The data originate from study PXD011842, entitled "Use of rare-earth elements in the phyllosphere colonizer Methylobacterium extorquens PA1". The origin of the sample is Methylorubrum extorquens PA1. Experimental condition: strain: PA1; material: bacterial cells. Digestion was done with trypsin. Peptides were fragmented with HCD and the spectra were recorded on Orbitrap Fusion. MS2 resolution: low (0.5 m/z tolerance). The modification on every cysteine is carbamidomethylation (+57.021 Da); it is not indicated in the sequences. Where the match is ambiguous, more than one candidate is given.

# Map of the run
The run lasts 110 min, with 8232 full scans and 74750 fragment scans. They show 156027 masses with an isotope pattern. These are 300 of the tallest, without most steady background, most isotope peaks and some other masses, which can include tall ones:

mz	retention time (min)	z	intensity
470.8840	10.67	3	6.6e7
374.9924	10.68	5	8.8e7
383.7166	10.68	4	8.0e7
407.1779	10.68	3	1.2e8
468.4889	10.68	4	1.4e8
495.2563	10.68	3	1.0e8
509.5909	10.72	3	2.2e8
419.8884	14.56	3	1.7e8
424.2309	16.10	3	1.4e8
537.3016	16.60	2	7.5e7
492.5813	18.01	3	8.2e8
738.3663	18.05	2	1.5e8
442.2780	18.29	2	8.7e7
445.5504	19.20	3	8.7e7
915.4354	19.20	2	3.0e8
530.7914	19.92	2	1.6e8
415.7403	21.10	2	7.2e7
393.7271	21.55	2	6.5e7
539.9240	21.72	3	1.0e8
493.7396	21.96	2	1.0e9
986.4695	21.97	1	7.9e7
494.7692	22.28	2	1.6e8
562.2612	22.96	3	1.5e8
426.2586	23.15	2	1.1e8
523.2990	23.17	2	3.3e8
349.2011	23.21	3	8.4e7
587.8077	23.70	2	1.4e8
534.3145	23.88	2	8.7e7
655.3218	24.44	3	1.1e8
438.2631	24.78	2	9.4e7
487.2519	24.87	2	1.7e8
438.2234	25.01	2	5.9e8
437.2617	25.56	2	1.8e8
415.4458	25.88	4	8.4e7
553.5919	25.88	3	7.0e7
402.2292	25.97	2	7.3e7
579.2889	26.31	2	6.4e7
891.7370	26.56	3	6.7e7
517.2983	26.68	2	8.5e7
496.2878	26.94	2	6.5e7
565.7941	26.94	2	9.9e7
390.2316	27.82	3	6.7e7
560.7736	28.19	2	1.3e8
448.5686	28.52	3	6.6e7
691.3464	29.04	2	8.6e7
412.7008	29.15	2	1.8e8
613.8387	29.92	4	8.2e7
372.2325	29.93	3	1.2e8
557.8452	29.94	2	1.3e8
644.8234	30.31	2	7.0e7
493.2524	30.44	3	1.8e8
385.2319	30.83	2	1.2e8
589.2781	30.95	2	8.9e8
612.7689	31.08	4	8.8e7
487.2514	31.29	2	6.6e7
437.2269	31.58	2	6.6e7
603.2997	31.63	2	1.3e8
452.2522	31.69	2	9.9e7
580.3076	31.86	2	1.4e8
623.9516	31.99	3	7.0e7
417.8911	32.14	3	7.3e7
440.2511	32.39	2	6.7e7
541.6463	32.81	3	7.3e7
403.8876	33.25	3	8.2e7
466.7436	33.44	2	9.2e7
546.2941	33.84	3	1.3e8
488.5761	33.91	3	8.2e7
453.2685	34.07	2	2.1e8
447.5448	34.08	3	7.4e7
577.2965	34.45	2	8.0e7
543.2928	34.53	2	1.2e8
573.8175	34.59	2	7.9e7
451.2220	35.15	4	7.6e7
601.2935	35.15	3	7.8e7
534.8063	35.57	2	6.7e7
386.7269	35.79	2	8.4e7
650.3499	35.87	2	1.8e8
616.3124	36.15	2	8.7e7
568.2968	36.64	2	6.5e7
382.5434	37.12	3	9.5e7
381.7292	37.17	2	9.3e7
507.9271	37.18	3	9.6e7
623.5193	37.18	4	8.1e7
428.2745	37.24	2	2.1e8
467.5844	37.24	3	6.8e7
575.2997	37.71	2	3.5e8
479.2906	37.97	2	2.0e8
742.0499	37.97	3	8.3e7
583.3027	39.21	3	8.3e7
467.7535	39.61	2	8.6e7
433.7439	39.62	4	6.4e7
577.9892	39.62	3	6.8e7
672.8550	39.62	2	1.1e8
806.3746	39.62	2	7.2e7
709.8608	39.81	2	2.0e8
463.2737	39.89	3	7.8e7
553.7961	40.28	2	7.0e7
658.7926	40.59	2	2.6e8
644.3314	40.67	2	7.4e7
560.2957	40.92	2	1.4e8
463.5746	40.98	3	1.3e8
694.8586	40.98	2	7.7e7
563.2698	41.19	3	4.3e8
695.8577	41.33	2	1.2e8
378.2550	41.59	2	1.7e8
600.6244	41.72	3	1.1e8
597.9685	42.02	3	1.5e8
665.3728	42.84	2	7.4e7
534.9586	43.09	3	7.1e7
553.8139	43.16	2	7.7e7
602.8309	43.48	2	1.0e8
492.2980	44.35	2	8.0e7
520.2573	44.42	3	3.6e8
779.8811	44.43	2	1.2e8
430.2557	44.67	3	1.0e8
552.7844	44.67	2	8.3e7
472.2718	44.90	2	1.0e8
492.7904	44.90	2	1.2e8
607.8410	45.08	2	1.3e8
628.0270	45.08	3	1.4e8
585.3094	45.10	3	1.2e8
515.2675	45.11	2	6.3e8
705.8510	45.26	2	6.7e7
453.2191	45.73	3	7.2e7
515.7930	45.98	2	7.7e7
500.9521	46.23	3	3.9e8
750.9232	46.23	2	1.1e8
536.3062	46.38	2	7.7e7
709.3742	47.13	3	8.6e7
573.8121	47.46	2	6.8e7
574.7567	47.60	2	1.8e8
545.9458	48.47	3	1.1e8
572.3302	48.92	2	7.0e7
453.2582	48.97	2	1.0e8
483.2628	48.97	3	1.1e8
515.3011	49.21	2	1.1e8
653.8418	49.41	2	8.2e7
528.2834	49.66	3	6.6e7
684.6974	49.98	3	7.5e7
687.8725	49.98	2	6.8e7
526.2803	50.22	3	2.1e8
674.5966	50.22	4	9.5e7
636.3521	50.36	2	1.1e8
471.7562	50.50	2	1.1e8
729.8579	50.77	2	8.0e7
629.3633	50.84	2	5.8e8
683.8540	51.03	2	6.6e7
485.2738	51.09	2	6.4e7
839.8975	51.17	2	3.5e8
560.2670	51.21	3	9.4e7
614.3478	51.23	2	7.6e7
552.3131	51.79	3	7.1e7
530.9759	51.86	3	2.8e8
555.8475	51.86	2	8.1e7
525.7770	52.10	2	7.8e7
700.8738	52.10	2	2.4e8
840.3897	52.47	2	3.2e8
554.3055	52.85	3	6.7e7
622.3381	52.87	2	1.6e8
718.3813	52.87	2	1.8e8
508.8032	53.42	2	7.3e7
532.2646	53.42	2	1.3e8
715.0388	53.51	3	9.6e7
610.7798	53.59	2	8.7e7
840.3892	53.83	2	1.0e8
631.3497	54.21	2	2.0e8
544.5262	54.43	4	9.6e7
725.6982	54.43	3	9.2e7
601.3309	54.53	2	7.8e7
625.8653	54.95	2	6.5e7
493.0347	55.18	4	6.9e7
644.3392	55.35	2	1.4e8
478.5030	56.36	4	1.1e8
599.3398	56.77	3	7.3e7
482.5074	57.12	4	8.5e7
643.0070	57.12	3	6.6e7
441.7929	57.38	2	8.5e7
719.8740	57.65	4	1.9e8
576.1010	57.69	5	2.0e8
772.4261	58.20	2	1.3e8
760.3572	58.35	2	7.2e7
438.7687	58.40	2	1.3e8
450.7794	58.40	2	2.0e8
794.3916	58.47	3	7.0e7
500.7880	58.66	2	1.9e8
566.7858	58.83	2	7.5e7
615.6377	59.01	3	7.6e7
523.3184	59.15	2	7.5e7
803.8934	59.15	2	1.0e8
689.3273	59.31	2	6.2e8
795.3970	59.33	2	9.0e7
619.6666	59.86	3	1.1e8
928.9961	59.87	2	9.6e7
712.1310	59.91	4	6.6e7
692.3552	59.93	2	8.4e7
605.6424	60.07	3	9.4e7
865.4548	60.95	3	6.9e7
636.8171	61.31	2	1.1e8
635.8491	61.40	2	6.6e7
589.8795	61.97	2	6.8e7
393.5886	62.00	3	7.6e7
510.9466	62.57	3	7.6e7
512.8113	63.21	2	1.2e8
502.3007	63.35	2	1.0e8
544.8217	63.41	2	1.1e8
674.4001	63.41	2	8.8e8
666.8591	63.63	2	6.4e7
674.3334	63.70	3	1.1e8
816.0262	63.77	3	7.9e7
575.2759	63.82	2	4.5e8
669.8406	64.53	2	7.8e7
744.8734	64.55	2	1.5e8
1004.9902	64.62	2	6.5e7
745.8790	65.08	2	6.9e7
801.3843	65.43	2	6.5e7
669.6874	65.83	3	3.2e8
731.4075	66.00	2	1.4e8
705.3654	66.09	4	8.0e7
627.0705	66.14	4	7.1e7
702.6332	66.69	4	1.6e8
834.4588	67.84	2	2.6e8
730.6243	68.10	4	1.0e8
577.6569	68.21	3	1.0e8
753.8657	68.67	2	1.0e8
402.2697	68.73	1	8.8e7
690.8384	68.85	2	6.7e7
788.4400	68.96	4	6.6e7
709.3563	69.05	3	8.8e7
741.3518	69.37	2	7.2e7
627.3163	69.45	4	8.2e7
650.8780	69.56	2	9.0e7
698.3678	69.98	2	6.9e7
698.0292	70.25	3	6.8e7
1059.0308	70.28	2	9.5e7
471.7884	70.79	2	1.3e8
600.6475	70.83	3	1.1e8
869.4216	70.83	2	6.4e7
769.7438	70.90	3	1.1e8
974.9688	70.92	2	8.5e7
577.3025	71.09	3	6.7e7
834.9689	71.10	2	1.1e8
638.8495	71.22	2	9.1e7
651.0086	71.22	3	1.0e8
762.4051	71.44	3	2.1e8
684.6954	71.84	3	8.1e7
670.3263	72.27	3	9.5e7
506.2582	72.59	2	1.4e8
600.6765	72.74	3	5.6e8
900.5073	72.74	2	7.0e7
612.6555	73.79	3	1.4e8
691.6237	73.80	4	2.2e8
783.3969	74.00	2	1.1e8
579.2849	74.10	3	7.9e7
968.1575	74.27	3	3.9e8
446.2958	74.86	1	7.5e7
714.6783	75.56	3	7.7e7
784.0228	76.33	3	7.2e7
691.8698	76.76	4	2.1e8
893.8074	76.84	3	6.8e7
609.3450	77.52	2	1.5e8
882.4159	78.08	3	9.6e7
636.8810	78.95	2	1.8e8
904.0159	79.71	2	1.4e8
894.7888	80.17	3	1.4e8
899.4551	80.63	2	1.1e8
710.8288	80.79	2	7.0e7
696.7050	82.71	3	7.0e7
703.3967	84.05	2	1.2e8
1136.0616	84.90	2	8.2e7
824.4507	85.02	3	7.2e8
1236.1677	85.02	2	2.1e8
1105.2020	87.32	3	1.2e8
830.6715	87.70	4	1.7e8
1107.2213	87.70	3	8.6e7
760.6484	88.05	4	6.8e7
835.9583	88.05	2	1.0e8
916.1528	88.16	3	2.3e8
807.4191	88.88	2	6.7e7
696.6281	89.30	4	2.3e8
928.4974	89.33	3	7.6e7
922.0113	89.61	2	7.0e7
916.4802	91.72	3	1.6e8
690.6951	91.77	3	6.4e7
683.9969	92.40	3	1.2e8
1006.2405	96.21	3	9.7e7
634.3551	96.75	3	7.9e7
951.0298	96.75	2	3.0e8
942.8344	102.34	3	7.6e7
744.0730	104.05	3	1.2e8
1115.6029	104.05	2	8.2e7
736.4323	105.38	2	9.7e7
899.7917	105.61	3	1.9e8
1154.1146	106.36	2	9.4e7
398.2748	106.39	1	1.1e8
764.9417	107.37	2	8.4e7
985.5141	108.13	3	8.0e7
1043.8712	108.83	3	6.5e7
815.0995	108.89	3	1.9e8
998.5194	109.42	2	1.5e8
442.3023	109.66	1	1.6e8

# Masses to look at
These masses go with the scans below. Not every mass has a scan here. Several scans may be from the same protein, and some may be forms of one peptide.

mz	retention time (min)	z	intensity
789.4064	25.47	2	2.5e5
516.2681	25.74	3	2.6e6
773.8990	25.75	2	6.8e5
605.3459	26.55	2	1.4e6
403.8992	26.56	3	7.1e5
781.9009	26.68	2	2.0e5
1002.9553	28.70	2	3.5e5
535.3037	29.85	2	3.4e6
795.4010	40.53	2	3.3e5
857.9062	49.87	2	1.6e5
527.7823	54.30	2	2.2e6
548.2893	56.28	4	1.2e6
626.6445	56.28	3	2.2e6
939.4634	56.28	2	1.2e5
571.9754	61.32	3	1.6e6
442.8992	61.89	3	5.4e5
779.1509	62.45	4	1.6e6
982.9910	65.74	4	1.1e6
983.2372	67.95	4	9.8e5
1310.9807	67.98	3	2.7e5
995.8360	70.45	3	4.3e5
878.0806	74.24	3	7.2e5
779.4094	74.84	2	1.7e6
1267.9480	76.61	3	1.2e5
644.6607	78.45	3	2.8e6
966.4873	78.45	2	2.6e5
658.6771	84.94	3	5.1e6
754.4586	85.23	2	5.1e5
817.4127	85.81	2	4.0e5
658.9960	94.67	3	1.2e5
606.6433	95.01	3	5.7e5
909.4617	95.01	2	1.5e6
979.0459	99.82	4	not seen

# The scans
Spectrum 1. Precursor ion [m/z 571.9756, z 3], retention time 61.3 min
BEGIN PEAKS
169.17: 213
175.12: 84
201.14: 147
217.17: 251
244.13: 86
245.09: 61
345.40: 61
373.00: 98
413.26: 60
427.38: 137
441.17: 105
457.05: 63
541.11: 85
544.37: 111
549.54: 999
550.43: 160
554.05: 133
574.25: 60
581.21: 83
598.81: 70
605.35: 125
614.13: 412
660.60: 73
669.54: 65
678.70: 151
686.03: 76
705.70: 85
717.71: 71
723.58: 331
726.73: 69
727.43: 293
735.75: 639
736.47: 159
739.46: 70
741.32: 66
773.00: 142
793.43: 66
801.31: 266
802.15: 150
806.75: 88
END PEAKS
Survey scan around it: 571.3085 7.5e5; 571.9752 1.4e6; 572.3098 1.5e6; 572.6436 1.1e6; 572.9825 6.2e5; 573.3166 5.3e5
Fragment annotation: 175.12 = y1 | 427.38 = y8++ | 549.54 = y10++ | 614.13 = y11++ | 678.70 = y12++ | 735.75 = y13++ | 801.31 = y14++ | 669.54 = y12-H2O++ | 217.17 = a2
Possible identities: {"IMNEEPFGPIAAIRR": "98%"}

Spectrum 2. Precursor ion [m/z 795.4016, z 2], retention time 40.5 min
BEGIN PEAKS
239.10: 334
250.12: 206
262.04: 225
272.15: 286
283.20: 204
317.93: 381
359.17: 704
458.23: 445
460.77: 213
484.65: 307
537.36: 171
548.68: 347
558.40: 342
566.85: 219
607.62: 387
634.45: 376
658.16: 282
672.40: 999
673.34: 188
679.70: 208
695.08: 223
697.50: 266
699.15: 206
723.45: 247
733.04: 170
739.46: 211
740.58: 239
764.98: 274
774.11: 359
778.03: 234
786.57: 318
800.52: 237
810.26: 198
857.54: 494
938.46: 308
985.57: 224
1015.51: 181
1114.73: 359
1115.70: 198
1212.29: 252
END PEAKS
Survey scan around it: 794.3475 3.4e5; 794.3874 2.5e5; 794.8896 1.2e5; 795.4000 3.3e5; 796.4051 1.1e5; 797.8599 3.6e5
Fragment annotation: 672.40 = y6 | 800.52 = y7 | 857.54 = y8 | 985.57 = y9 | 1114.73 = y10 | 607.62 = y11++ | 658.16 = y12++ | 723.45 = y13++ | 1015.51 = b9 | 359.17 = b3-H2O | 458.23 = b4-H2O | 786.57 = parent-H2O++ | 673.34 = y6 M+1 | 1115.70 = y10 M+1
Possible identities: {"(carb)-TMTVEQGKPLAESR": "90%"}

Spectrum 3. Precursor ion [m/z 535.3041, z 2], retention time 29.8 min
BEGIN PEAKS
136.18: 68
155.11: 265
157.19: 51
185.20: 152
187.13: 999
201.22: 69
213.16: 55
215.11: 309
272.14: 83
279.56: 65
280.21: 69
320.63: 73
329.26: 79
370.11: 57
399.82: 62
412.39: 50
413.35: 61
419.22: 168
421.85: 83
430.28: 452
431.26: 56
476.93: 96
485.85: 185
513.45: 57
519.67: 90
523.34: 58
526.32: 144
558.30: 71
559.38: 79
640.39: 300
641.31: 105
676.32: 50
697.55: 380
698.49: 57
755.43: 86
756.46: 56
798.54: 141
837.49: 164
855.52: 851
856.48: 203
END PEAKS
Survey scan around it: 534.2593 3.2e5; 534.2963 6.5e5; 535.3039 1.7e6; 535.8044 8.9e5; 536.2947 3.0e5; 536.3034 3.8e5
Fragment annotation: -
Possible identities: unassigned

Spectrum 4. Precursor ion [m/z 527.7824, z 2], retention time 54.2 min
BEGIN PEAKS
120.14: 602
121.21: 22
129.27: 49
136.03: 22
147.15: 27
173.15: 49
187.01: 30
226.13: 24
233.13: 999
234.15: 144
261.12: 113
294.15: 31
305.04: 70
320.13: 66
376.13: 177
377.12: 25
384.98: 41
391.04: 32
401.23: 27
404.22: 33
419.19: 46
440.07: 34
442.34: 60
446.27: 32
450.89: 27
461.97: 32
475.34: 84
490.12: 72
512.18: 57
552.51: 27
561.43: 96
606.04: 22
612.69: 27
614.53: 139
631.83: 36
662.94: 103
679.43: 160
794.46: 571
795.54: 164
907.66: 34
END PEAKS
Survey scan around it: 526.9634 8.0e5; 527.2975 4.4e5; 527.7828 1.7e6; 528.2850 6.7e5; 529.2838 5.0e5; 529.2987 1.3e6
Fragment annotation: 147.15 = y1 | 305.04 = y3 | 475.34 = y5 | 794.46 = y8 | 907.66 = y9 | 261.12 = b2 | 129.27 = y1-H2O | 233.13 = a2 | 376.13 = b3 or y4 | 679.43 = y7 or b6 | 795.54 = y8 M+1
Possible identities: {"FIDGFVAASK": "99%"}

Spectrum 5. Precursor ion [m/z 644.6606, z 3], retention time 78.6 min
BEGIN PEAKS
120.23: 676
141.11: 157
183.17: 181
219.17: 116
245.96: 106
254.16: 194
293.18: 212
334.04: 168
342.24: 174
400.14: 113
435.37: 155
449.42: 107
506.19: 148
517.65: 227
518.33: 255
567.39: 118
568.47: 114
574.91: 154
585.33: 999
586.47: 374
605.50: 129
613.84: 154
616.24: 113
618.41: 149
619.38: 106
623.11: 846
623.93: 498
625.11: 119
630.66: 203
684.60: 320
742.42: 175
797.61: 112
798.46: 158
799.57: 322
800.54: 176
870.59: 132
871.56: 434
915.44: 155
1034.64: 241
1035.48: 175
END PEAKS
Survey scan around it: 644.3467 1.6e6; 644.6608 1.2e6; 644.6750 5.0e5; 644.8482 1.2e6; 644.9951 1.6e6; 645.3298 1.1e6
Fragment annotation: 585.33 = y5 | 293.18 = y5++ | 684.60 = y6 | 799.57 = y7 | 870.59 = y8 | 342.24 = b3 | 618.41 = b5 | 915.44 = b8 | 798.46 = b7-H2O | 449.42 = b8-H2O++ | 567.39 = b10++ or y5-H2O | 120.23 = Imm-F | 586.47 = y5 M+1 | 800.54 = y7 M+1
Possible identities: {"GHFFEPTVFADVPLEAR": "99%"}

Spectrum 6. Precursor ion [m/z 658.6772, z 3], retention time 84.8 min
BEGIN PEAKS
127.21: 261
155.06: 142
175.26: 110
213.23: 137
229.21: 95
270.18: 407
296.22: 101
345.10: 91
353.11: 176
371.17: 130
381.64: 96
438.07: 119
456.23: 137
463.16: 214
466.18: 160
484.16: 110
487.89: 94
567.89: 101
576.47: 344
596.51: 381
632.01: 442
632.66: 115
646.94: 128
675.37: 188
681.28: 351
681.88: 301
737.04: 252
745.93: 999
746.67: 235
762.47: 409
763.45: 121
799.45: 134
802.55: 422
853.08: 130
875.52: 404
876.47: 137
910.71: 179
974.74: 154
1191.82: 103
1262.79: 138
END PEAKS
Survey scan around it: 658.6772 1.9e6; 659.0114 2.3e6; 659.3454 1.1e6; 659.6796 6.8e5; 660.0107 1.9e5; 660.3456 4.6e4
Fragment annotation: 175.26 = y1 | 463.16 = y3 | 576.47 = y4 | 675.37 = y5 | 762.47 = y6 | 875.52 = y7 | 974.74 = y8 | 487.89 = y8++ | 567.89 = y9++ | 1191.82 = y10 | 596.51 = y10++ | 1262.79 = y11 | 632.01 = y11++ | 681.28 = y12++ | 745.93 = y13++ | 802.55 = y14++ | 853.08 = y15++ | 910.71 = y16++ | 155.06 = b2 | 270.18 = b3 | 371.17 = b4 | 484.16 = b5 | 737.04 = y13-H2O++ | 353.11 = b4-H2O | 466.18 = b5-H2O | 127.21 = a2 | 456.23 = a5 | 763.45 = y6 M+1 | 876.47 = y7 M+1
Possible identities: {"GPDTIEVAGCVLSVLCKR": "99%"}

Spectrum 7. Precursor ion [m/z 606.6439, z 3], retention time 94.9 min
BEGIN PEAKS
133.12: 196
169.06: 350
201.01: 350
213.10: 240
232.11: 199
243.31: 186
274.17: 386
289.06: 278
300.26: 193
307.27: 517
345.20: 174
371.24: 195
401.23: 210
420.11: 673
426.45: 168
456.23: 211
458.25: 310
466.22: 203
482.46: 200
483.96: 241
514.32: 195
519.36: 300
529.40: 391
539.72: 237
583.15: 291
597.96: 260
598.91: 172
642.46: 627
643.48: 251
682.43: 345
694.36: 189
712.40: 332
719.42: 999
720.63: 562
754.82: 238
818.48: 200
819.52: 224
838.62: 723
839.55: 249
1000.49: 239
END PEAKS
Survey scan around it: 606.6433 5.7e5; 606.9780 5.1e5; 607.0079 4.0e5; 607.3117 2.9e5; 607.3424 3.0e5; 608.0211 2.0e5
Relative to scan 6, this peptide measures about 156.10 Da lighter. Recurring here: scan 6's b4. Moved by the same mass: that scan's y3 to 307.27 (y2 here), y5 to 519.36 (y4 here), y7 to 719.42 (y6 here), y8 to 818.48 (y7 here).
Fragment annotation: 307.27 = y2 | 519.36 = y4 | 719.42 = y6 | 818.48 = y7 | 371.24 = b4 | 712.40 = b7 | 1000.49 = b10 | 466.22 = b5-H2O | 694.36 = b7-H2O | 597.96 = b12-H2O++
Possible identities: {"GPDTIEVAGCVLSVLCK": "99%"}

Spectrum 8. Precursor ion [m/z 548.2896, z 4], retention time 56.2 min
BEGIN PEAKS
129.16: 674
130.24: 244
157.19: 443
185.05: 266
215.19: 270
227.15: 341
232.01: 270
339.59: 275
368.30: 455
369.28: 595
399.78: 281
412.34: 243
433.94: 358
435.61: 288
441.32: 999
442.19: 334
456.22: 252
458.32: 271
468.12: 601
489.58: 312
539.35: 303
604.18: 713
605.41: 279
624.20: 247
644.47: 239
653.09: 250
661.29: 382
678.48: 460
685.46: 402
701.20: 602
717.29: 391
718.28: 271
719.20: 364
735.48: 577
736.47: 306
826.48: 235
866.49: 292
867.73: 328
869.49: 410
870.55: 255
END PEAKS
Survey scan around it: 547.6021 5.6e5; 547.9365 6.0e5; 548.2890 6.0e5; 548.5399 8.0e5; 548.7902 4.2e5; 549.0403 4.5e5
Fragment annotation: 369.28 = y3 | 678.48 = y6 | 735.48 = y7 | 368.30 = y7++ | 866.49 = y8 | 433.94 = y8++ | 661.29 = y12++ | 719.20 = y13++ | 412.34 = b4 | 869.49 = b9 | 215.19 = y2-NH3 | 185.05 = b2 or y3++ | 441.32 = y12+++ or a5 | 736.47 = y7 M+1 | 870.55 = b9 M+1
Possible identities: {"ALKVGDGLDPETQMGPLVHGR": "99%"}

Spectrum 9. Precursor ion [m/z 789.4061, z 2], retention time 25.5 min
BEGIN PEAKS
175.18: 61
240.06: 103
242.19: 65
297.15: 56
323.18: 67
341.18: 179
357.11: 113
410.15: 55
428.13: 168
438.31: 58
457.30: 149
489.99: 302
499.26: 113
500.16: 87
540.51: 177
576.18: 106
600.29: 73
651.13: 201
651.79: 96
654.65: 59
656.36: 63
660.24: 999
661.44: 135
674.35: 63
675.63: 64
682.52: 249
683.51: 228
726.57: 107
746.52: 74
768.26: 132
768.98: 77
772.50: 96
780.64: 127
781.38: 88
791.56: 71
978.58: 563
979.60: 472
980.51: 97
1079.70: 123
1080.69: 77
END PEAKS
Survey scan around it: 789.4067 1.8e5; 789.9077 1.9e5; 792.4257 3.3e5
Fragment annotation: 175.18 = y1 | 457.30 = y4 | 682.52 = y6 | 978.58 = y9 | 489.99 = y9++ | 1079.70 = y10 | 540.51 = y10++ | 576.18 = y11++ | 660.24 = y13++ | 357.11 = b3 | 428.13 = b4 | 499.26 = b5 | 600.29 = b6 | 768.26 = b8 | 651.13 = y13-H2O++ | 242.19 = b2-H2O | 410.15 = b4-H2O | 780.64 = parent-H2O++ | 1080.69 = y10 M+1
Possible identities: {"(carb)-TDPAATPAQPKPNAR": "85%"}

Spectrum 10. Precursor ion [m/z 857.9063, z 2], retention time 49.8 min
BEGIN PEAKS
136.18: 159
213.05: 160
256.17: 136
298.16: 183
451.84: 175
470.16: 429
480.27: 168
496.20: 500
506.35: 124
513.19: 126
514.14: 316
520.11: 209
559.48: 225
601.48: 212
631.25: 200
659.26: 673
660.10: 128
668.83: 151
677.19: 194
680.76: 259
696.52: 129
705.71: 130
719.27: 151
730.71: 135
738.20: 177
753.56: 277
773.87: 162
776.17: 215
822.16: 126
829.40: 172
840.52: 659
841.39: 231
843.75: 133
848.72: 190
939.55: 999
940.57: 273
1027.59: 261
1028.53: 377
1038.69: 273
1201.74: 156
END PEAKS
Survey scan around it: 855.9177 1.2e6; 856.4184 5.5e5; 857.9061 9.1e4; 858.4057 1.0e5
Fragment annotation: 559.48 = y5 | 696.52 = y6 | 753.56 = y7 | 840.52 = y8 | 939.55 = y9 | 470.16 = y9++ | 1038.69 = y10 | 520.11 = y10++ | 1201.74 = y11 | 601.48 = y11++ | 680.76 = y13++ | 738.20 = y14++ | 514.14 = b5 | 677.19 = b6 | 776.17 = b7 | 496.20 = b5-H2O | 659.26 = b6-H2O | 213.05 = a2 | 136.18 = Imm-Y | 660.10 = b6-H2O M+1 | 841.39 = y8 M+1 | 940.57 = y9 M+1
Possible identities: {"(pyro)-QEDGTYVVSGHAELAR": "99%"}

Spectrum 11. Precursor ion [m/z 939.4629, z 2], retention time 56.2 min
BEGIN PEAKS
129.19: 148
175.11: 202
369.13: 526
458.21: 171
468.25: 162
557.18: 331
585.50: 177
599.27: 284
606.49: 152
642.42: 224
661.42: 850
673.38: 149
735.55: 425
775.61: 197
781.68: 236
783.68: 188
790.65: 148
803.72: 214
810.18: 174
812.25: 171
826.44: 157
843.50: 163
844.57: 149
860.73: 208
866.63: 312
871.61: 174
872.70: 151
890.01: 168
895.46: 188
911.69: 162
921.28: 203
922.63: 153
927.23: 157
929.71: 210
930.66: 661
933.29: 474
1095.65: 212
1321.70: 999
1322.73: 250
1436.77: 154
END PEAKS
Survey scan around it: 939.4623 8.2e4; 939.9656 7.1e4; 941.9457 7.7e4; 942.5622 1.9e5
Compared with scan 8, this peptide measures about 312.22 Da lighter. Recurring here: scan 8's y3, y7, y8 and y12++. Shifted by that mass: scan 8's b9 to 557.18 (b6 here).
Fragment annotation: 175.11 = y1 | 369.13 = y3 | 468.25 = y4 | 735.55 = y7 | 866.63 = y8 | 1095.65 = y10 | 1321.70 = y12 | 661.42 = y12++ | 1436.77 = y13 | 775.61 = y14++ | 890.01 = y17++ | 557.18 = b6 | 129.19 = a2 | 930.66 = parent-H2O++ | 1322.73 = y12 M+1
Possible identities: {"VGDGLDPETQMGPLVHGR": "99%"}

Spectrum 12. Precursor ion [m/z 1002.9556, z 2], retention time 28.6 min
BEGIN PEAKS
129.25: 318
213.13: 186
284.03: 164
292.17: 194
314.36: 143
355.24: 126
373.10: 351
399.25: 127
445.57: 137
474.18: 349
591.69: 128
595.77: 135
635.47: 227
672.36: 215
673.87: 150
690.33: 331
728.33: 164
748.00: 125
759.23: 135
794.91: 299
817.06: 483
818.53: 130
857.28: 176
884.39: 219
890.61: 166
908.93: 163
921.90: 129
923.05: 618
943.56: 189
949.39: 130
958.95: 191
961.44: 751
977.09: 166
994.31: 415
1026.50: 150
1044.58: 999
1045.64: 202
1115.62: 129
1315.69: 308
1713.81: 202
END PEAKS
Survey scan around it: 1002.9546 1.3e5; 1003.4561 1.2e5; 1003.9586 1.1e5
Fragment annotation: -
Possible identities: no peptide assigned

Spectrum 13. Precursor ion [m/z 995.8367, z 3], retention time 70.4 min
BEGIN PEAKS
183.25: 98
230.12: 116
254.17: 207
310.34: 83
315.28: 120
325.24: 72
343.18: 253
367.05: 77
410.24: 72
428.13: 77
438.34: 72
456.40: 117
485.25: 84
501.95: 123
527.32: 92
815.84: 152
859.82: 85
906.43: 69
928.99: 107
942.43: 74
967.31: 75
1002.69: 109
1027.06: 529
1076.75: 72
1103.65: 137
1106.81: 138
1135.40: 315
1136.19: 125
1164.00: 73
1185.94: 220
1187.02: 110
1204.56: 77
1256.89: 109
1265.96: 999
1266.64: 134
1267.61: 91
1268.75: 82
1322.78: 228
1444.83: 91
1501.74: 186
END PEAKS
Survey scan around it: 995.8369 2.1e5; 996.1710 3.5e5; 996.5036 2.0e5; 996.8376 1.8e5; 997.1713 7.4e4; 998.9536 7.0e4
Fragment annotation: 1002.69 = y9 | 501.95 = y9++ | 1103.65 = y10 | 1444.83 = y13 | 1501.74 = y14 | 815.84 = y15++ | 1106.81 = y20++ | 1135.40 = y21++ | 1185.94 = y22++ | 1265.96 = y23++ | 343.18 = b4 | 456.40 = b5 | 942.43 = b18++ | 1076.75 = b21++ | 1256.89 = y23-H2O++ | 183.25 = b2-H2O | 254.17 = b3-H2O | 325.24 = b4-H2O | 438.34 = b5-H2O | 315.28 = a4 | 906.43 = a9
Possible identities: {"LSAALCTGCPVILKGPEDTPASCAELVR": "90%"}

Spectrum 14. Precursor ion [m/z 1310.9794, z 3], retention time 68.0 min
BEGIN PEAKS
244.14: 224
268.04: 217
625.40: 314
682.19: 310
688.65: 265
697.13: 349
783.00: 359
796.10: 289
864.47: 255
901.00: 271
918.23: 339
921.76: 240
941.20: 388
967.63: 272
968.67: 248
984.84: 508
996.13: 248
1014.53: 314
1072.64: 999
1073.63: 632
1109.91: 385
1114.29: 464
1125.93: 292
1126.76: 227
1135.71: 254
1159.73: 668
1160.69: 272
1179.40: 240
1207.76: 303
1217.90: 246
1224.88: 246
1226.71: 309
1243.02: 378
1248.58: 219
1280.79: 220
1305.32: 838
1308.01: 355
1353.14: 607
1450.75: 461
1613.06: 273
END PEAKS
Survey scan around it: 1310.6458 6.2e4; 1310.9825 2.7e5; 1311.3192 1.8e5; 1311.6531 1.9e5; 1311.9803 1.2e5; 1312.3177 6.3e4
Fragment annotation: 244.14 = y2 | 1450.75 = y14 | 783.00 = y15++ | 864.47 = y16++ | 1159.73 = y22++ | 625.40 = b6 | 1226.71 = b12 | 1613.06 = b16
Possible identities: {"KLVGVQIMQAGTPSSN(deam)GFEGSLYNPNDGKTYSGSVTPK isolated at M+1": "50%"}

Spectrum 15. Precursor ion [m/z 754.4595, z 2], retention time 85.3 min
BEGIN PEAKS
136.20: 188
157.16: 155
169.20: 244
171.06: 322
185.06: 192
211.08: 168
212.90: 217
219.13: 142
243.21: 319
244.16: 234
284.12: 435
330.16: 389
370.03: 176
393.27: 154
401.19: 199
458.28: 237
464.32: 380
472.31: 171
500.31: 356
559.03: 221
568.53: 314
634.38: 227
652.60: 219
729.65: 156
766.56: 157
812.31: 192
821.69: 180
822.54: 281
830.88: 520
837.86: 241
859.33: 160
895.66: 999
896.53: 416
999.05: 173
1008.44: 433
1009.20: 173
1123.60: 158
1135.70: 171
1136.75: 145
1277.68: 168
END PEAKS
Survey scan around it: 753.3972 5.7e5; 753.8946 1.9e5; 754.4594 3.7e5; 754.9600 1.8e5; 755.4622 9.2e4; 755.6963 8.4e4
Fragment annotation: 458.28 = y4 | 895.66 = y9 | 1008.44 = y10 | 1123.60 = y11 | 171.06 = b2 | 284.12 = b3 | 500.31 = b5 | 472.31 = a5 | 896.53 = y9 M+1
Possible identities: {"VALTDIPVAGITIPK": "99%"}

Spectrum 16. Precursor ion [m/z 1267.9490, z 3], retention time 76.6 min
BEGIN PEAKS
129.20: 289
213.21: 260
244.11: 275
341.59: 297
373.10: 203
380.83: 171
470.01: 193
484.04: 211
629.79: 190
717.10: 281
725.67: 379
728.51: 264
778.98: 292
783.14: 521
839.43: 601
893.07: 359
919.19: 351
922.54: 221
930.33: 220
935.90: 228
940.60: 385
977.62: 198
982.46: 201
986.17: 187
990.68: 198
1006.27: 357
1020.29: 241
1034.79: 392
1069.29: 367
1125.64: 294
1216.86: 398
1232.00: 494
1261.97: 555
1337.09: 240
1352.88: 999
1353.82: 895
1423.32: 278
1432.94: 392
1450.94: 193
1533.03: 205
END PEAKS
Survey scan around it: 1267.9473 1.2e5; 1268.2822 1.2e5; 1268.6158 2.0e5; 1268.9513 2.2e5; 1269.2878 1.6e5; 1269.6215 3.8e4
Fragment annotation: 244.11 = y2 | 1450.94 = y14 | 783.14 = y15++ | 1352.88 = y26++ | 935.90 = y27+++ | 213.21 = b2 | 940.60 = b9 | 129.20 = y1-H2O | 922.54 = b9-H2O or y9-NH3 | 1261.97 = parent-H2O+++
Possible identities: {"LVGVQIMQAGTPSSN(deam)GFEGSLYNPNDGKTYSGSVTPK": "60%", "LVGVQIMQAGTPSSNGFEGSLYN(deam)PNDGKTYSGSVTPK": "20%"}
The site of the modification is ambiguous.

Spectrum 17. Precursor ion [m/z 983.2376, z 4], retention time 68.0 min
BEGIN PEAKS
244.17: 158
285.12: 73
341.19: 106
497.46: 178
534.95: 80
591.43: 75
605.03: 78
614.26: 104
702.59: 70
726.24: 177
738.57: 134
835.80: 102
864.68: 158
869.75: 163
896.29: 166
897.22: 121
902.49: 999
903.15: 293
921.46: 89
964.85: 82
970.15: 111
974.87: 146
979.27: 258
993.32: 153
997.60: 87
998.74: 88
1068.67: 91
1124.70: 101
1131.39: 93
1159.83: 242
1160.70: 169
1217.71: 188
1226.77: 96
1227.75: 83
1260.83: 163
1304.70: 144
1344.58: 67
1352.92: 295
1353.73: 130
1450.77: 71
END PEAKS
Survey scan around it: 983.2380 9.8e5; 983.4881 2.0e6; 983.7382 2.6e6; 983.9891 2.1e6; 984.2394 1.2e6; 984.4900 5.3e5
Fragment annotation: 244.17 = y2 | 1124.70 = y11 | 1353.73 = y13 | 1450.77 = y14 | 1260.83 = y24++ | 1352.92 = y26++ | 902.49 = y26+++ | 341.19 = b3 | 497.46 = b5 | 738.57 = b7 | 997.60 = b9 | 1068.67 = b10 | 1226.77 = b12 | 614.26 = b12++ | 605.03 = b12-H2O++ | 921.46 = y9-H2O or y17++ | 1227.75 = b12 M+1
Possible identities: {"KLVGVQIMQAGTPSSNGFEGSLYN(deam)PNDGKTYSGSVTPK": "30%", "KLVGVQIMQAGTPSSN(deam)GFEGSLYNPNDGKTYSGSVTPK": "30%", "KLVGVQIMQAGTPSSNGFEGSLYNPN(deam)DGKTYSGSVTPK": "10%"}
The site of the modification is ambiguous.

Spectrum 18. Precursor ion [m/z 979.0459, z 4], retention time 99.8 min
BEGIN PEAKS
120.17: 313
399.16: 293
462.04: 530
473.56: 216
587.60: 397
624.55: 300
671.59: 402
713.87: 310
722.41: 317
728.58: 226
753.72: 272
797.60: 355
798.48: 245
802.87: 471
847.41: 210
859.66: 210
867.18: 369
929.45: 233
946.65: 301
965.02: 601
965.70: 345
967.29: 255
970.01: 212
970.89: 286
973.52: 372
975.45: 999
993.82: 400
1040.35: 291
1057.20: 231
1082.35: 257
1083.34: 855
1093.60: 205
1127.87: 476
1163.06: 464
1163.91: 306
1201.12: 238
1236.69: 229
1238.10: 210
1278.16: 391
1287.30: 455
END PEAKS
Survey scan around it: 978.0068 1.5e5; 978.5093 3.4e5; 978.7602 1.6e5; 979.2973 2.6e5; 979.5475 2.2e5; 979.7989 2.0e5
Fragment annotation: 587.60 = y5 | 797.60 = y7 | 399.16 = y7++ | 671.59 = y11++ | 970.01 = y26+++ | 624.55 = b12++ | 802.87 = b15++ | 867.18 = b16++ | 965.02 = b18++ | 993.82 = b19++ | 1163.06 = b23++ | 1236.69 = b24++ | 120.17 = Imm-F
Possible identities: {"VIPARAEGVLQIVTREPVGPVAAFTPWNFPINQAVR": "90%"}

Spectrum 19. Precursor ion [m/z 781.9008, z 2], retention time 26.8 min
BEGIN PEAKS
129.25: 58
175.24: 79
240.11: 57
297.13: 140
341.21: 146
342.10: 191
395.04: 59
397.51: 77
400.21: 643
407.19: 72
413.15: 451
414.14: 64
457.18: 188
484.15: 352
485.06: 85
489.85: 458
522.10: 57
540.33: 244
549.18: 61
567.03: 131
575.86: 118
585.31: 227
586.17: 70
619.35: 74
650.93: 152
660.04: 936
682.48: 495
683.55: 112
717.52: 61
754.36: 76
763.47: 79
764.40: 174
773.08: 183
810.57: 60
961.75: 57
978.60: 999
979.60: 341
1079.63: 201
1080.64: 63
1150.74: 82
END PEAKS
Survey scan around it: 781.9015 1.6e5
Against scan 9, this peptide measures about 15.01 Da lighter. The peaks in common include that scan's y4, y6, y9, y9++, y10, y10++, y11++ and y13++. Moved by the same mass: scan 9's b3 to 342.10, b4 to 413.15, b5 to 484.15.
Fragment annotation: 175.24 = y1 | 457.18 = y4 | 682.48 = y6 | 810.57 = y7 | 978.60 = y9 | 489.85 = y9++ | 1079.63 = y10 | 540.33 = y10++ | 1150.74 = y11 | 575.86 = y11++ | 660.04 = y13++ | 717.52 = y14++ | 342.10 = b3 | 413.15 = b4 | 484.15 = b5 | 395.04 = b4-H2O | 567.03 = y11-H2O++ or b6-H2O | 585.31 = b6 or y5 | 773.08 = parent-H2O++ | 414.14 = b4 M+1 | 485.06 = b5 M+1 | 683.55 = y6 M+1 | 979.60 = y9 M+1 | 1080.64 = y10 M+1
Possible identities: {"(fo)-TDPAATPAQPKPNAR": "90%"}

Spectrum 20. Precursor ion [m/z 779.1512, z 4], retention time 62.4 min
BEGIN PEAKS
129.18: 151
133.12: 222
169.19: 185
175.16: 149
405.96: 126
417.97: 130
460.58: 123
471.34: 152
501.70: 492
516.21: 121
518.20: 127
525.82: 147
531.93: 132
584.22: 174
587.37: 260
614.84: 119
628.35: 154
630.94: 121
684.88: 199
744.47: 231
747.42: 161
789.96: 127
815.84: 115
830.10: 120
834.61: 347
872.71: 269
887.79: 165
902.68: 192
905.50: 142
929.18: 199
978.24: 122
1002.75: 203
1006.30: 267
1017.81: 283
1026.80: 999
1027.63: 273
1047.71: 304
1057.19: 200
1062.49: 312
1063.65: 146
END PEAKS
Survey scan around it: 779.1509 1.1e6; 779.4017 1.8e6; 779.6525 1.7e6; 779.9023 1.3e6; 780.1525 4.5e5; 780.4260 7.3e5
Relative to scan 13, the neutral mass is about 128.09 Da heavier. Shared peaks include that scan's y9++ and y15++. Shifted by that mass, divided by the ion's charge: that scan's b4 to 471.34 (b5 here), b18++ to 1006.30 (b19++ here).
Fragment annotation: 175.16 = y1 | 516.21 = y4 | 587.37 = y5 | 747.42 = y6 | 834.61 = y7 | 417.97 = y7++ | 905.50 = y8 | 501.70 = y9++ | 815.84 = y15++ | 978.24 = y18++ | 1026.80 = y19++ | 684.88 = y19+++ | 471.34 = b5 | 744.47 = b7 | 1062.49 = b10 | 531.93 = b10++ | 1006.30 = b19++ | 789.96 = b23+++ | 1017.81 = y19-H2O++ | 1047.71 = b20-H2O++ | 1063.65 = b10 M+1
Possible identities: {"KLSAALCTGCPVILKGPEDTPASCAELVR": "99%"}

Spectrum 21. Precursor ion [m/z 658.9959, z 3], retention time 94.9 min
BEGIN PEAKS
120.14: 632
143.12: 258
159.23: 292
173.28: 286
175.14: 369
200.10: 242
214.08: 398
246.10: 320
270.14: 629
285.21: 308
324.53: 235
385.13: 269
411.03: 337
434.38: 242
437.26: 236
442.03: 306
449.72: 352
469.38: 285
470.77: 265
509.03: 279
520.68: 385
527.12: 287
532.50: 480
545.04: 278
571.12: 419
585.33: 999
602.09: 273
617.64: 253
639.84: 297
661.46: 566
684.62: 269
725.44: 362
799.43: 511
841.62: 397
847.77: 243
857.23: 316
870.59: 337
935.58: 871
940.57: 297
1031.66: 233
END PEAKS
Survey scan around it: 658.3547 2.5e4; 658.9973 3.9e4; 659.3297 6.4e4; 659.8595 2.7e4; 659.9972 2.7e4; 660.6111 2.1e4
Compared with scan 5, the neutral mass is about 43.01 Da heavier. The peaks in common include scan 5's y5, y6, y7 and y8. Shifted by that mass: that scan's b3 to 385.13, b5 to 661.46.
Fragment annotation: 175.14 = y1 | 246.10 = y2 | 585.33 = y5 | 684.62 = y6 | 799.43 = y7 | 870.59 = y8 | 385.13 = b3 | 661.46 = b5 | 470.77 = b8-H2O++ | 120.14 = Imm-F
Possible identities: {"(carb)-GHFFEPTVFADVPLEAR": "85%"}

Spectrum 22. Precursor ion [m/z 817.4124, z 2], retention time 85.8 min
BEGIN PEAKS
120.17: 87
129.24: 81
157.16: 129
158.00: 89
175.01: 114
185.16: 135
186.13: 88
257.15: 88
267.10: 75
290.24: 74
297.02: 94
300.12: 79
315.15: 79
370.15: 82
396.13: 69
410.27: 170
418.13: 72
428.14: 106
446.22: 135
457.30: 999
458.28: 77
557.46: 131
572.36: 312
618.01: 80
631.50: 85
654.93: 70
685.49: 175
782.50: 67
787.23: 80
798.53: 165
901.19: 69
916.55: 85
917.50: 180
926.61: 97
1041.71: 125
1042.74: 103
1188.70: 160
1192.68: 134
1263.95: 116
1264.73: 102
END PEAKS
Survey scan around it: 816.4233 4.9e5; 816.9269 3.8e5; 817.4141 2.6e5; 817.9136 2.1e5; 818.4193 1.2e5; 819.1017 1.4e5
Fragment annotation: 457.30 = y4 | 572.36 = y5 | 685.49 = y6 | 798.53 = y7 | 926.61 = y8 | 1041.71 = y9 | 1188.70 = y10 | 446.22 = b5 | 157.16 = y1-H2O | 315.15 = b4-H2O | 120.17 = Imm-F | 458.28 = y4 M+1 | 1042.74 = y9 M+1
Possible identities: {"SGSTLFDQILDPANR": "99%"}

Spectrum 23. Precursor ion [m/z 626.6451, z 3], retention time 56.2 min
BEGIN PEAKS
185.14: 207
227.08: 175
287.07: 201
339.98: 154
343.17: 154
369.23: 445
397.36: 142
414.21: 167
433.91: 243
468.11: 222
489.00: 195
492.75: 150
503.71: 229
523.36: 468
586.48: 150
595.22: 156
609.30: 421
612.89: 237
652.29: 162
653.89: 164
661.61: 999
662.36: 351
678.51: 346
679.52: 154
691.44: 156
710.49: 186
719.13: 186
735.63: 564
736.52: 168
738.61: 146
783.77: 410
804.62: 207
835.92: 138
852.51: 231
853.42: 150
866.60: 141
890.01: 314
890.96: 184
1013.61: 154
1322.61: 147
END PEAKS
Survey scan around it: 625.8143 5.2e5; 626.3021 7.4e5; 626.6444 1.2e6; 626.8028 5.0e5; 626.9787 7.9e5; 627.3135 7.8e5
The same neutral mass as scan 11, in a different charge state and at about the same time. The peaks in common include scan 11's y3, y4, y7, y8, y12++ and y17++.
Fragment annotation: 369.23 = y3 | 185.14 = y3++ | 468.11 = y4 | 678.51 = y6 | 339.98 = y6++ | 735.63 = y7 | 866.60 = y8 | 612.89 = y11++ | 661.61 = y12++ | 719.13 = y13++ | 890.01 = y17++ | 414.21 = a5 | 433.91 = y8++ or b9-H2O++ | 852.51 = b17++ or y16-H2O++ | 679.52 = y6 M+1 | 736.52 = y7 M+1
Possible identities: {"VGDGLDPETQMGPLVHGR": "99%"}

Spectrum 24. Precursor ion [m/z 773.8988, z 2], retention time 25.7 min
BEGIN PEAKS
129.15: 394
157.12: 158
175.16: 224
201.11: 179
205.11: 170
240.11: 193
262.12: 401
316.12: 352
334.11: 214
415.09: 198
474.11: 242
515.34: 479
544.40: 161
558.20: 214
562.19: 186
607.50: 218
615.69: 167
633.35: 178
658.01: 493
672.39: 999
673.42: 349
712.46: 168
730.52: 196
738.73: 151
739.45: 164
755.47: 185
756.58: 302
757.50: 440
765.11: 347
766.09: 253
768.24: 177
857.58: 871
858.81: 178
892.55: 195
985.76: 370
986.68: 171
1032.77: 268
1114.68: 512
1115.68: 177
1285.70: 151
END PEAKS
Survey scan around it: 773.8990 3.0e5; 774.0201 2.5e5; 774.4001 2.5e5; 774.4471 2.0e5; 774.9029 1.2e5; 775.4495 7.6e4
Compared with scan 2, the neutral mass is about 43.01 Da lighter. Recurring here: scan 2's y6, y8, y9, y10, y11++ and y12++.
Fragment annotation: 175.16 = y1 | 262.12 = y2 | 672.39 = y6 | 857.58 = y8 | 985.76 = y9 | 1114.68 = y10 | 607.50 = y11++ | 658.01 = y12++ | 334.11 = b3 | 562.19 = b5 | 1285.70 = b12 | 157.12 = y1-H2O | 316.12 = b3-H2O | 415.09 = b4-H2O | 544.40 = b5-H2O | 205.11 = a2 | 558.20 = y10++ or y5-NH3 | 765.11 = parent-H2O++ | 673.42 = y6 M+1 | 986.68 = y9 M+1 | 1115.68 = y10 M+1
Possible identities: {"TMTVEQGKPLAESR": "99%"}

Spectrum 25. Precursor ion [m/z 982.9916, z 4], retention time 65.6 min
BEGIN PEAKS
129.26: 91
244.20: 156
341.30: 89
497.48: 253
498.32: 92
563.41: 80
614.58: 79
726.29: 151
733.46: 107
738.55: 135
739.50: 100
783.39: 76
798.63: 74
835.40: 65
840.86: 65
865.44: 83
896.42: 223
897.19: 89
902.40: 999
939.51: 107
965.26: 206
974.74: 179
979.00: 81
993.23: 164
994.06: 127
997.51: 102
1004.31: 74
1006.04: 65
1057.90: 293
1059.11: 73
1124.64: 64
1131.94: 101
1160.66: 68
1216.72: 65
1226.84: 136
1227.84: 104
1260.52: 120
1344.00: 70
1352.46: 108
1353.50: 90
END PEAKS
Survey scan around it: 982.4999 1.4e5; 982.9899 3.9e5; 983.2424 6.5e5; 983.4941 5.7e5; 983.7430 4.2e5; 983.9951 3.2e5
Fragment annotation: 244.20 = y2 | 939.51 = y9 | 1124.64 = y11 | 726.29 = y14++ | 993.23 = y19++ | 1057.90 = y20++ | 1216.72 = y23++ | 1260.52 = y24++ | 1352.46 = y26++ | 341.30 = b3 | 497.48 = b5 | 738.55 = b7 | 997.51 = b9 | 1226.84 = b12 | 129.26 = y1-H2O | 498.32 = b5 M+1 | 1227.84 = b12 M+1
Possible identities: {"KLVGVQIMQAGTPSSNGFEGSLYNPNDGKTYSGSVTPK": "90%"}

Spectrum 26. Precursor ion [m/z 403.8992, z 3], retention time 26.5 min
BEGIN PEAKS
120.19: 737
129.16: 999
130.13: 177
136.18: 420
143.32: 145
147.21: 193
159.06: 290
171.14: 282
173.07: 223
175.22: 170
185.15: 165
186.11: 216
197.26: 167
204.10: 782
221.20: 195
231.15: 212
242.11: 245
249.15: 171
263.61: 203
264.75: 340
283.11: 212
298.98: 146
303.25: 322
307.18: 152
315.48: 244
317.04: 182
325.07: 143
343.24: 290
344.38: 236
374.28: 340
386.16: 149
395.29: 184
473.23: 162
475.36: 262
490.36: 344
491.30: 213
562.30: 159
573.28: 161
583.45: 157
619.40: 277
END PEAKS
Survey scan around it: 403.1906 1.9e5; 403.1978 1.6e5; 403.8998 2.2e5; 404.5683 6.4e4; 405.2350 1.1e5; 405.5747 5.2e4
Fragment annotation: 147.21 = y1 | 204.10 = y2 | 303.25 = y3 | 374.28 = y4 | 475.36 = y5 | 562.30 = y6 | 619.40 = y7 | 343.24 = b3 | 490.36 = b4 | 129.16 = y1-H2O | 120.19 = Imm-F
Possible identities: {"KITFTGSTAVGK": "99%"}

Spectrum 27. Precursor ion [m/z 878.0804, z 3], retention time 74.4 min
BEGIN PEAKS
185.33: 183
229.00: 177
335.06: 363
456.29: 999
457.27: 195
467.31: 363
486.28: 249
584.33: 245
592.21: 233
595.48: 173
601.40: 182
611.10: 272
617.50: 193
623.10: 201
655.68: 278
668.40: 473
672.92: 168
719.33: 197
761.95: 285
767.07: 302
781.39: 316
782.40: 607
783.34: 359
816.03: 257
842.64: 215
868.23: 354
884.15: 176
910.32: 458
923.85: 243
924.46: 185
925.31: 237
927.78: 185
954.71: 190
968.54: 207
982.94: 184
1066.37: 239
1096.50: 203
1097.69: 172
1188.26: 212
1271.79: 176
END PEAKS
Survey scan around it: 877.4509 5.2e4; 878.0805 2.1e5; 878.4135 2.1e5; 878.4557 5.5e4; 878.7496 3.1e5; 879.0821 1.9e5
Fragment annotation: 456.29 = y4 | 668.40 = y6 | 782.40 = y7 | 910.32 = y8 | 1096.50 = y10 | 924.46 = b9 | 1066.37 = b11 | 584.33 = b12++ | 982.94 = b21++ | 457.27 = y4 M+1 | 783.34 = y7 M+1 | 1097.69 = y10 M+1
Possible identities: {"CGGGYCGVIAATAGAGLDAQNPDPALR": "90%"}

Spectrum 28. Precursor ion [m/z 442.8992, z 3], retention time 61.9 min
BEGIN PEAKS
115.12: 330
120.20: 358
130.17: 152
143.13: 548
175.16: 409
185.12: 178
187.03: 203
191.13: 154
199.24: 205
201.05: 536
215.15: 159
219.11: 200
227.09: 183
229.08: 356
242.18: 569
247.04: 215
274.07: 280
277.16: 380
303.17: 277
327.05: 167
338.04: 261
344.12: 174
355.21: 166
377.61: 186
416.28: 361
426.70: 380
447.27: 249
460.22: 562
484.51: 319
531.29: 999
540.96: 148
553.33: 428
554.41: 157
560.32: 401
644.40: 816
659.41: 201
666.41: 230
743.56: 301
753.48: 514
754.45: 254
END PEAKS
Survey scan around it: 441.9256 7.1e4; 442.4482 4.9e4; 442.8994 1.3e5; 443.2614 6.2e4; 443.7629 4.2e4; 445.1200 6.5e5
Fragment annotation: 175.16 = y1 | 303.17 = y3 | 416.28 = y4 | 553.33 = y5 | 277.16 = y5++ | 666.41 = y6 | 753.48 = y7 | 377.61 = y7++ | 426.70 = y8++ | 484.51 = y9++ | 540.96 = y10++ | 247.04 = b2 | 215.15 = y2-NH3 | 229.08 = b2-H2O | 219.11 = a2 | 447.27 = b8-H2O++ or a4 | 554.41 = y5 M+1 | 754.45 = y7 M+1
Possible identities: {"MDLDVSLHIAGR": "99%"}

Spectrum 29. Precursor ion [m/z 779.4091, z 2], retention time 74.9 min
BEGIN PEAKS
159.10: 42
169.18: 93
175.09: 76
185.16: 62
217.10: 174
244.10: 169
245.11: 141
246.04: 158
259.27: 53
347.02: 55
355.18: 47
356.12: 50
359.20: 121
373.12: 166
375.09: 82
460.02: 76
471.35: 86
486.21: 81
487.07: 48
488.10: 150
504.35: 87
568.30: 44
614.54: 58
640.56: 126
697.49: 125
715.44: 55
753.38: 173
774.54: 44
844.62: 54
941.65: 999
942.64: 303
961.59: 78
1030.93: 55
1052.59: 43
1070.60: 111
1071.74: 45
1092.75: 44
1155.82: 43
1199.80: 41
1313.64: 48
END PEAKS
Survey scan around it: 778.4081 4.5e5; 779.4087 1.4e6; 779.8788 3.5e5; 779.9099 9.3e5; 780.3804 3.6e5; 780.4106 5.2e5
Fragment annotation: 175.09 = y1 | 640.56 = y6 | 697.49 = y7 | 844.62 = y8 | 941.65 = y9 | 471.35 = y9++ | 1070.60 = y10 | 1313.64 = y12 | 245.11 = b2 | 488.10 = b4 | 1052.59 = y10-H2O | 217.10 = a2 | 359.20 = b3 or y3 | 942.64 = y9 M+1 | 1071.74 = y10 M+1
Possible identities: {"IMNEEPFGPIAAIR": "99%"}

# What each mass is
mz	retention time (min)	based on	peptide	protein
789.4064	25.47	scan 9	(carb)-TDPAATPAQPKPNAR	nusB
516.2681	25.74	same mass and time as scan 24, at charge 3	TMTVEQGKPLAESR	NAD-dependent succinate-semialdehyde dehydrogenase (A0AAX3WCX7)
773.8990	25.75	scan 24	TMTVEQGKPLAESR	NAD-dependent succinate-semialdehyde dehydrogenase (A0AAX3WCX7)
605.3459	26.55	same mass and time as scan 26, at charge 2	KITFTGSTAVGK	NAD-dependent succinate-semialdehyde dehydrogenase (A0AAX3WCX7)
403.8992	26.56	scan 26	KITFTGSTAVGK	NAD-dependent succinate-semialdehyde dehydrogenase (A0AAX3WCX7)
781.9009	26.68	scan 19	(fo)-TDPAATPAQPKPNAR	nusB
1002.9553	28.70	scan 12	unlabelled	-
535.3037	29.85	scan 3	unlabelled	-
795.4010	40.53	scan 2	(carb)-TMTVEQGKPLAESR	NAD-dependent succinate-semialdehyde dehydrogenase (A0AAX3WCX7)
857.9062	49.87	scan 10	(pyro)-QEDGTYVVSGHAELAR	Putative cytochrome P450 reductase (A0A2N9AL67)
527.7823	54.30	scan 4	FIDGFVAASK	NAD-dependent succinate-semialdehyde dehydrogenase (A0AAX3WCX7)
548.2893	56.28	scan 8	ALKVGDGLDPETQMGPLVHGR	NAD-dependent succinate-semialdehyde dehydrogenase (A0AAX3WCX7)
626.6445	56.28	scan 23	VGDGLDPETQMGPLVHGR	NAD-dependent succinate-semialdehyde dehydrogenase (A0AAX3WCX7)
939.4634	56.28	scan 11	VGDGLDPETQMGPLVHGR	NAD-dependent succinate-semialdehyde dehydrogenase (A0AAX3WCX7)
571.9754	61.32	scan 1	IMNEEPFGPIAAIRR	NAD-dependent succinate-semialdehyde dehydrogenase (A0AAX3WCX7)
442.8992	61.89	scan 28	MDLDVSLHIAGR	NAD-dependent succinate-semialdehyde dehydrogenase (A0AAX3WCX7)
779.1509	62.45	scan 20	KLSAALCTGCPVILKGPEDTPASCAELVR	NAD-dependent succinate-semialdehyde dehydrogenase (A0AAX3WCX7)
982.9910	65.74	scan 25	KLVGVQIMQAGTPSSNGFEGSLYNPNDGKTYSGSVTPK	DUF2147 domain-containing protein (A0AAX3WLX7)
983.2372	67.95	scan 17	KLVGVQIMQAGTPSSNGFEGSLYN(deam)PNDGKTYSGSVTPK (only a guess)	DUF2147 domain-containing protein (A0AAX3WLX7), if the peptide is right
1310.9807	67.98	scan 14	KLVGVQIMQAGTPSSN(deam)GFEGSLYNPNDGKTYSGSVTPK isolated at M+1 (uncertain)	DUF2147 domain-containing protein (A0AAX3WLX7), if the peptide is right
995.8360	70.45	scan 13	LSAALCTGCPVILKGPEDTPASCAELVR	NAD-dependent succinate-semialdehyde dehydrogenase (A0AAX3WCX7)
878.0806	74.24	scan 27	CGGGYCGVIAATAGAGLDAQNPDPALR	DUF2147 domain-containing protein (A0AAX3WLX7)
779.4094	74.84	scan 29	IMNEEPFGPIAAIR	NAD-dependent succinate-semialdehyde dehydrogenase (A0AAX3WCX7)
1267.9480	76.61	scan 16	LVGVQIMQAGTPSSN(deam)GFEGSLYNPNDGKTYSGSVTPK (uncertain)	DUF2147 domain-containing protein (A0AAX3WLX7), if the peptide is right
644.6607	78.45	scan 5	GHFFEPTVFADVPLEAR	NAD-dependent succinate-semialdehyde dehydrogenase (A0AAX3WCX7)
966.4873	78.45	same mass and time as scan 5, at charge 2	GHFFEPTVFADVPLEAR	NAD-dependent succinate-semialdehyde dehydrogenase (A0AAX3WCX7)
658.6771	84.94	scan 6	GPDTIEVAGCVLSVLCKR	DUF2147 domain-containing protein (A0AAX3WLX7)
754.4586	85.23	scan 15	VALTDIPVAGITIPK	Putative cytochrome P450 reductase (A0A2N9AL67)
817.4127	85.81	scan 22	SGSTLFDQILDPANR	Putative cytochrome P450 reductase (A0A2N9AL67)
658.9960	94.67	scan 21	(carb)-GHFFEPTVFADVPLEAR	NAD-dependent succinate-semialdehyde dehydrogenase (A0AAX3WCX7)
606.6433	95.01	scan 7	GPDTIEVAGCVLSVLCK	DUF2147 domain-containing protein (A0AAX3WLX7)
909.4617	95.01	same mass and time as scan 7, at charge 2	GPDTIEVAGCVLSVLCK	DUF2147 domain-containing protein (A0AAX3WLX7)
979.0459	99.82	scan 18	VIPARAEGVLQIVTREPVGPVAAFTPWNFPINQAVR	NAD-dependent succinate-semialdehyde dehydrogenase (A0AAX3WCX7)

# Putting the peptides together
- Scans 1, 2, 4, 5, 8, 11, 13, 18, 20, 21, 23, 24, 26, 28 and 29: 12 peptides of NAD-dependent succinate-semialdehyde dehydrogenase (KEC54_23575, A0AAX3WCX7, Methylorubrum extorquens). These scans cover residues 1-12, 87-100, 124-188, 222-233, 299-329 and 359-390 of its 477 residues.
- Scans 6, 7, 25 and 27: 4 peptides of DUF2147 domain-containing protein (KEC54_13420, A0AAX3WLX7, Methylorubrum extorquens). These scans cover residues 56-82 and 85-140 of its 147 residues. Scans 14, 16 and 17 may belong here too.
- Scans 10, 15 and 22: 3 peptides of Putative cytochrome P450 reductase (TK0001_1477, A0A2N9AL67, Methylorubrum extorquens). These scans cover residues 2-16, 34-49 and 300-314 of its 412 residues.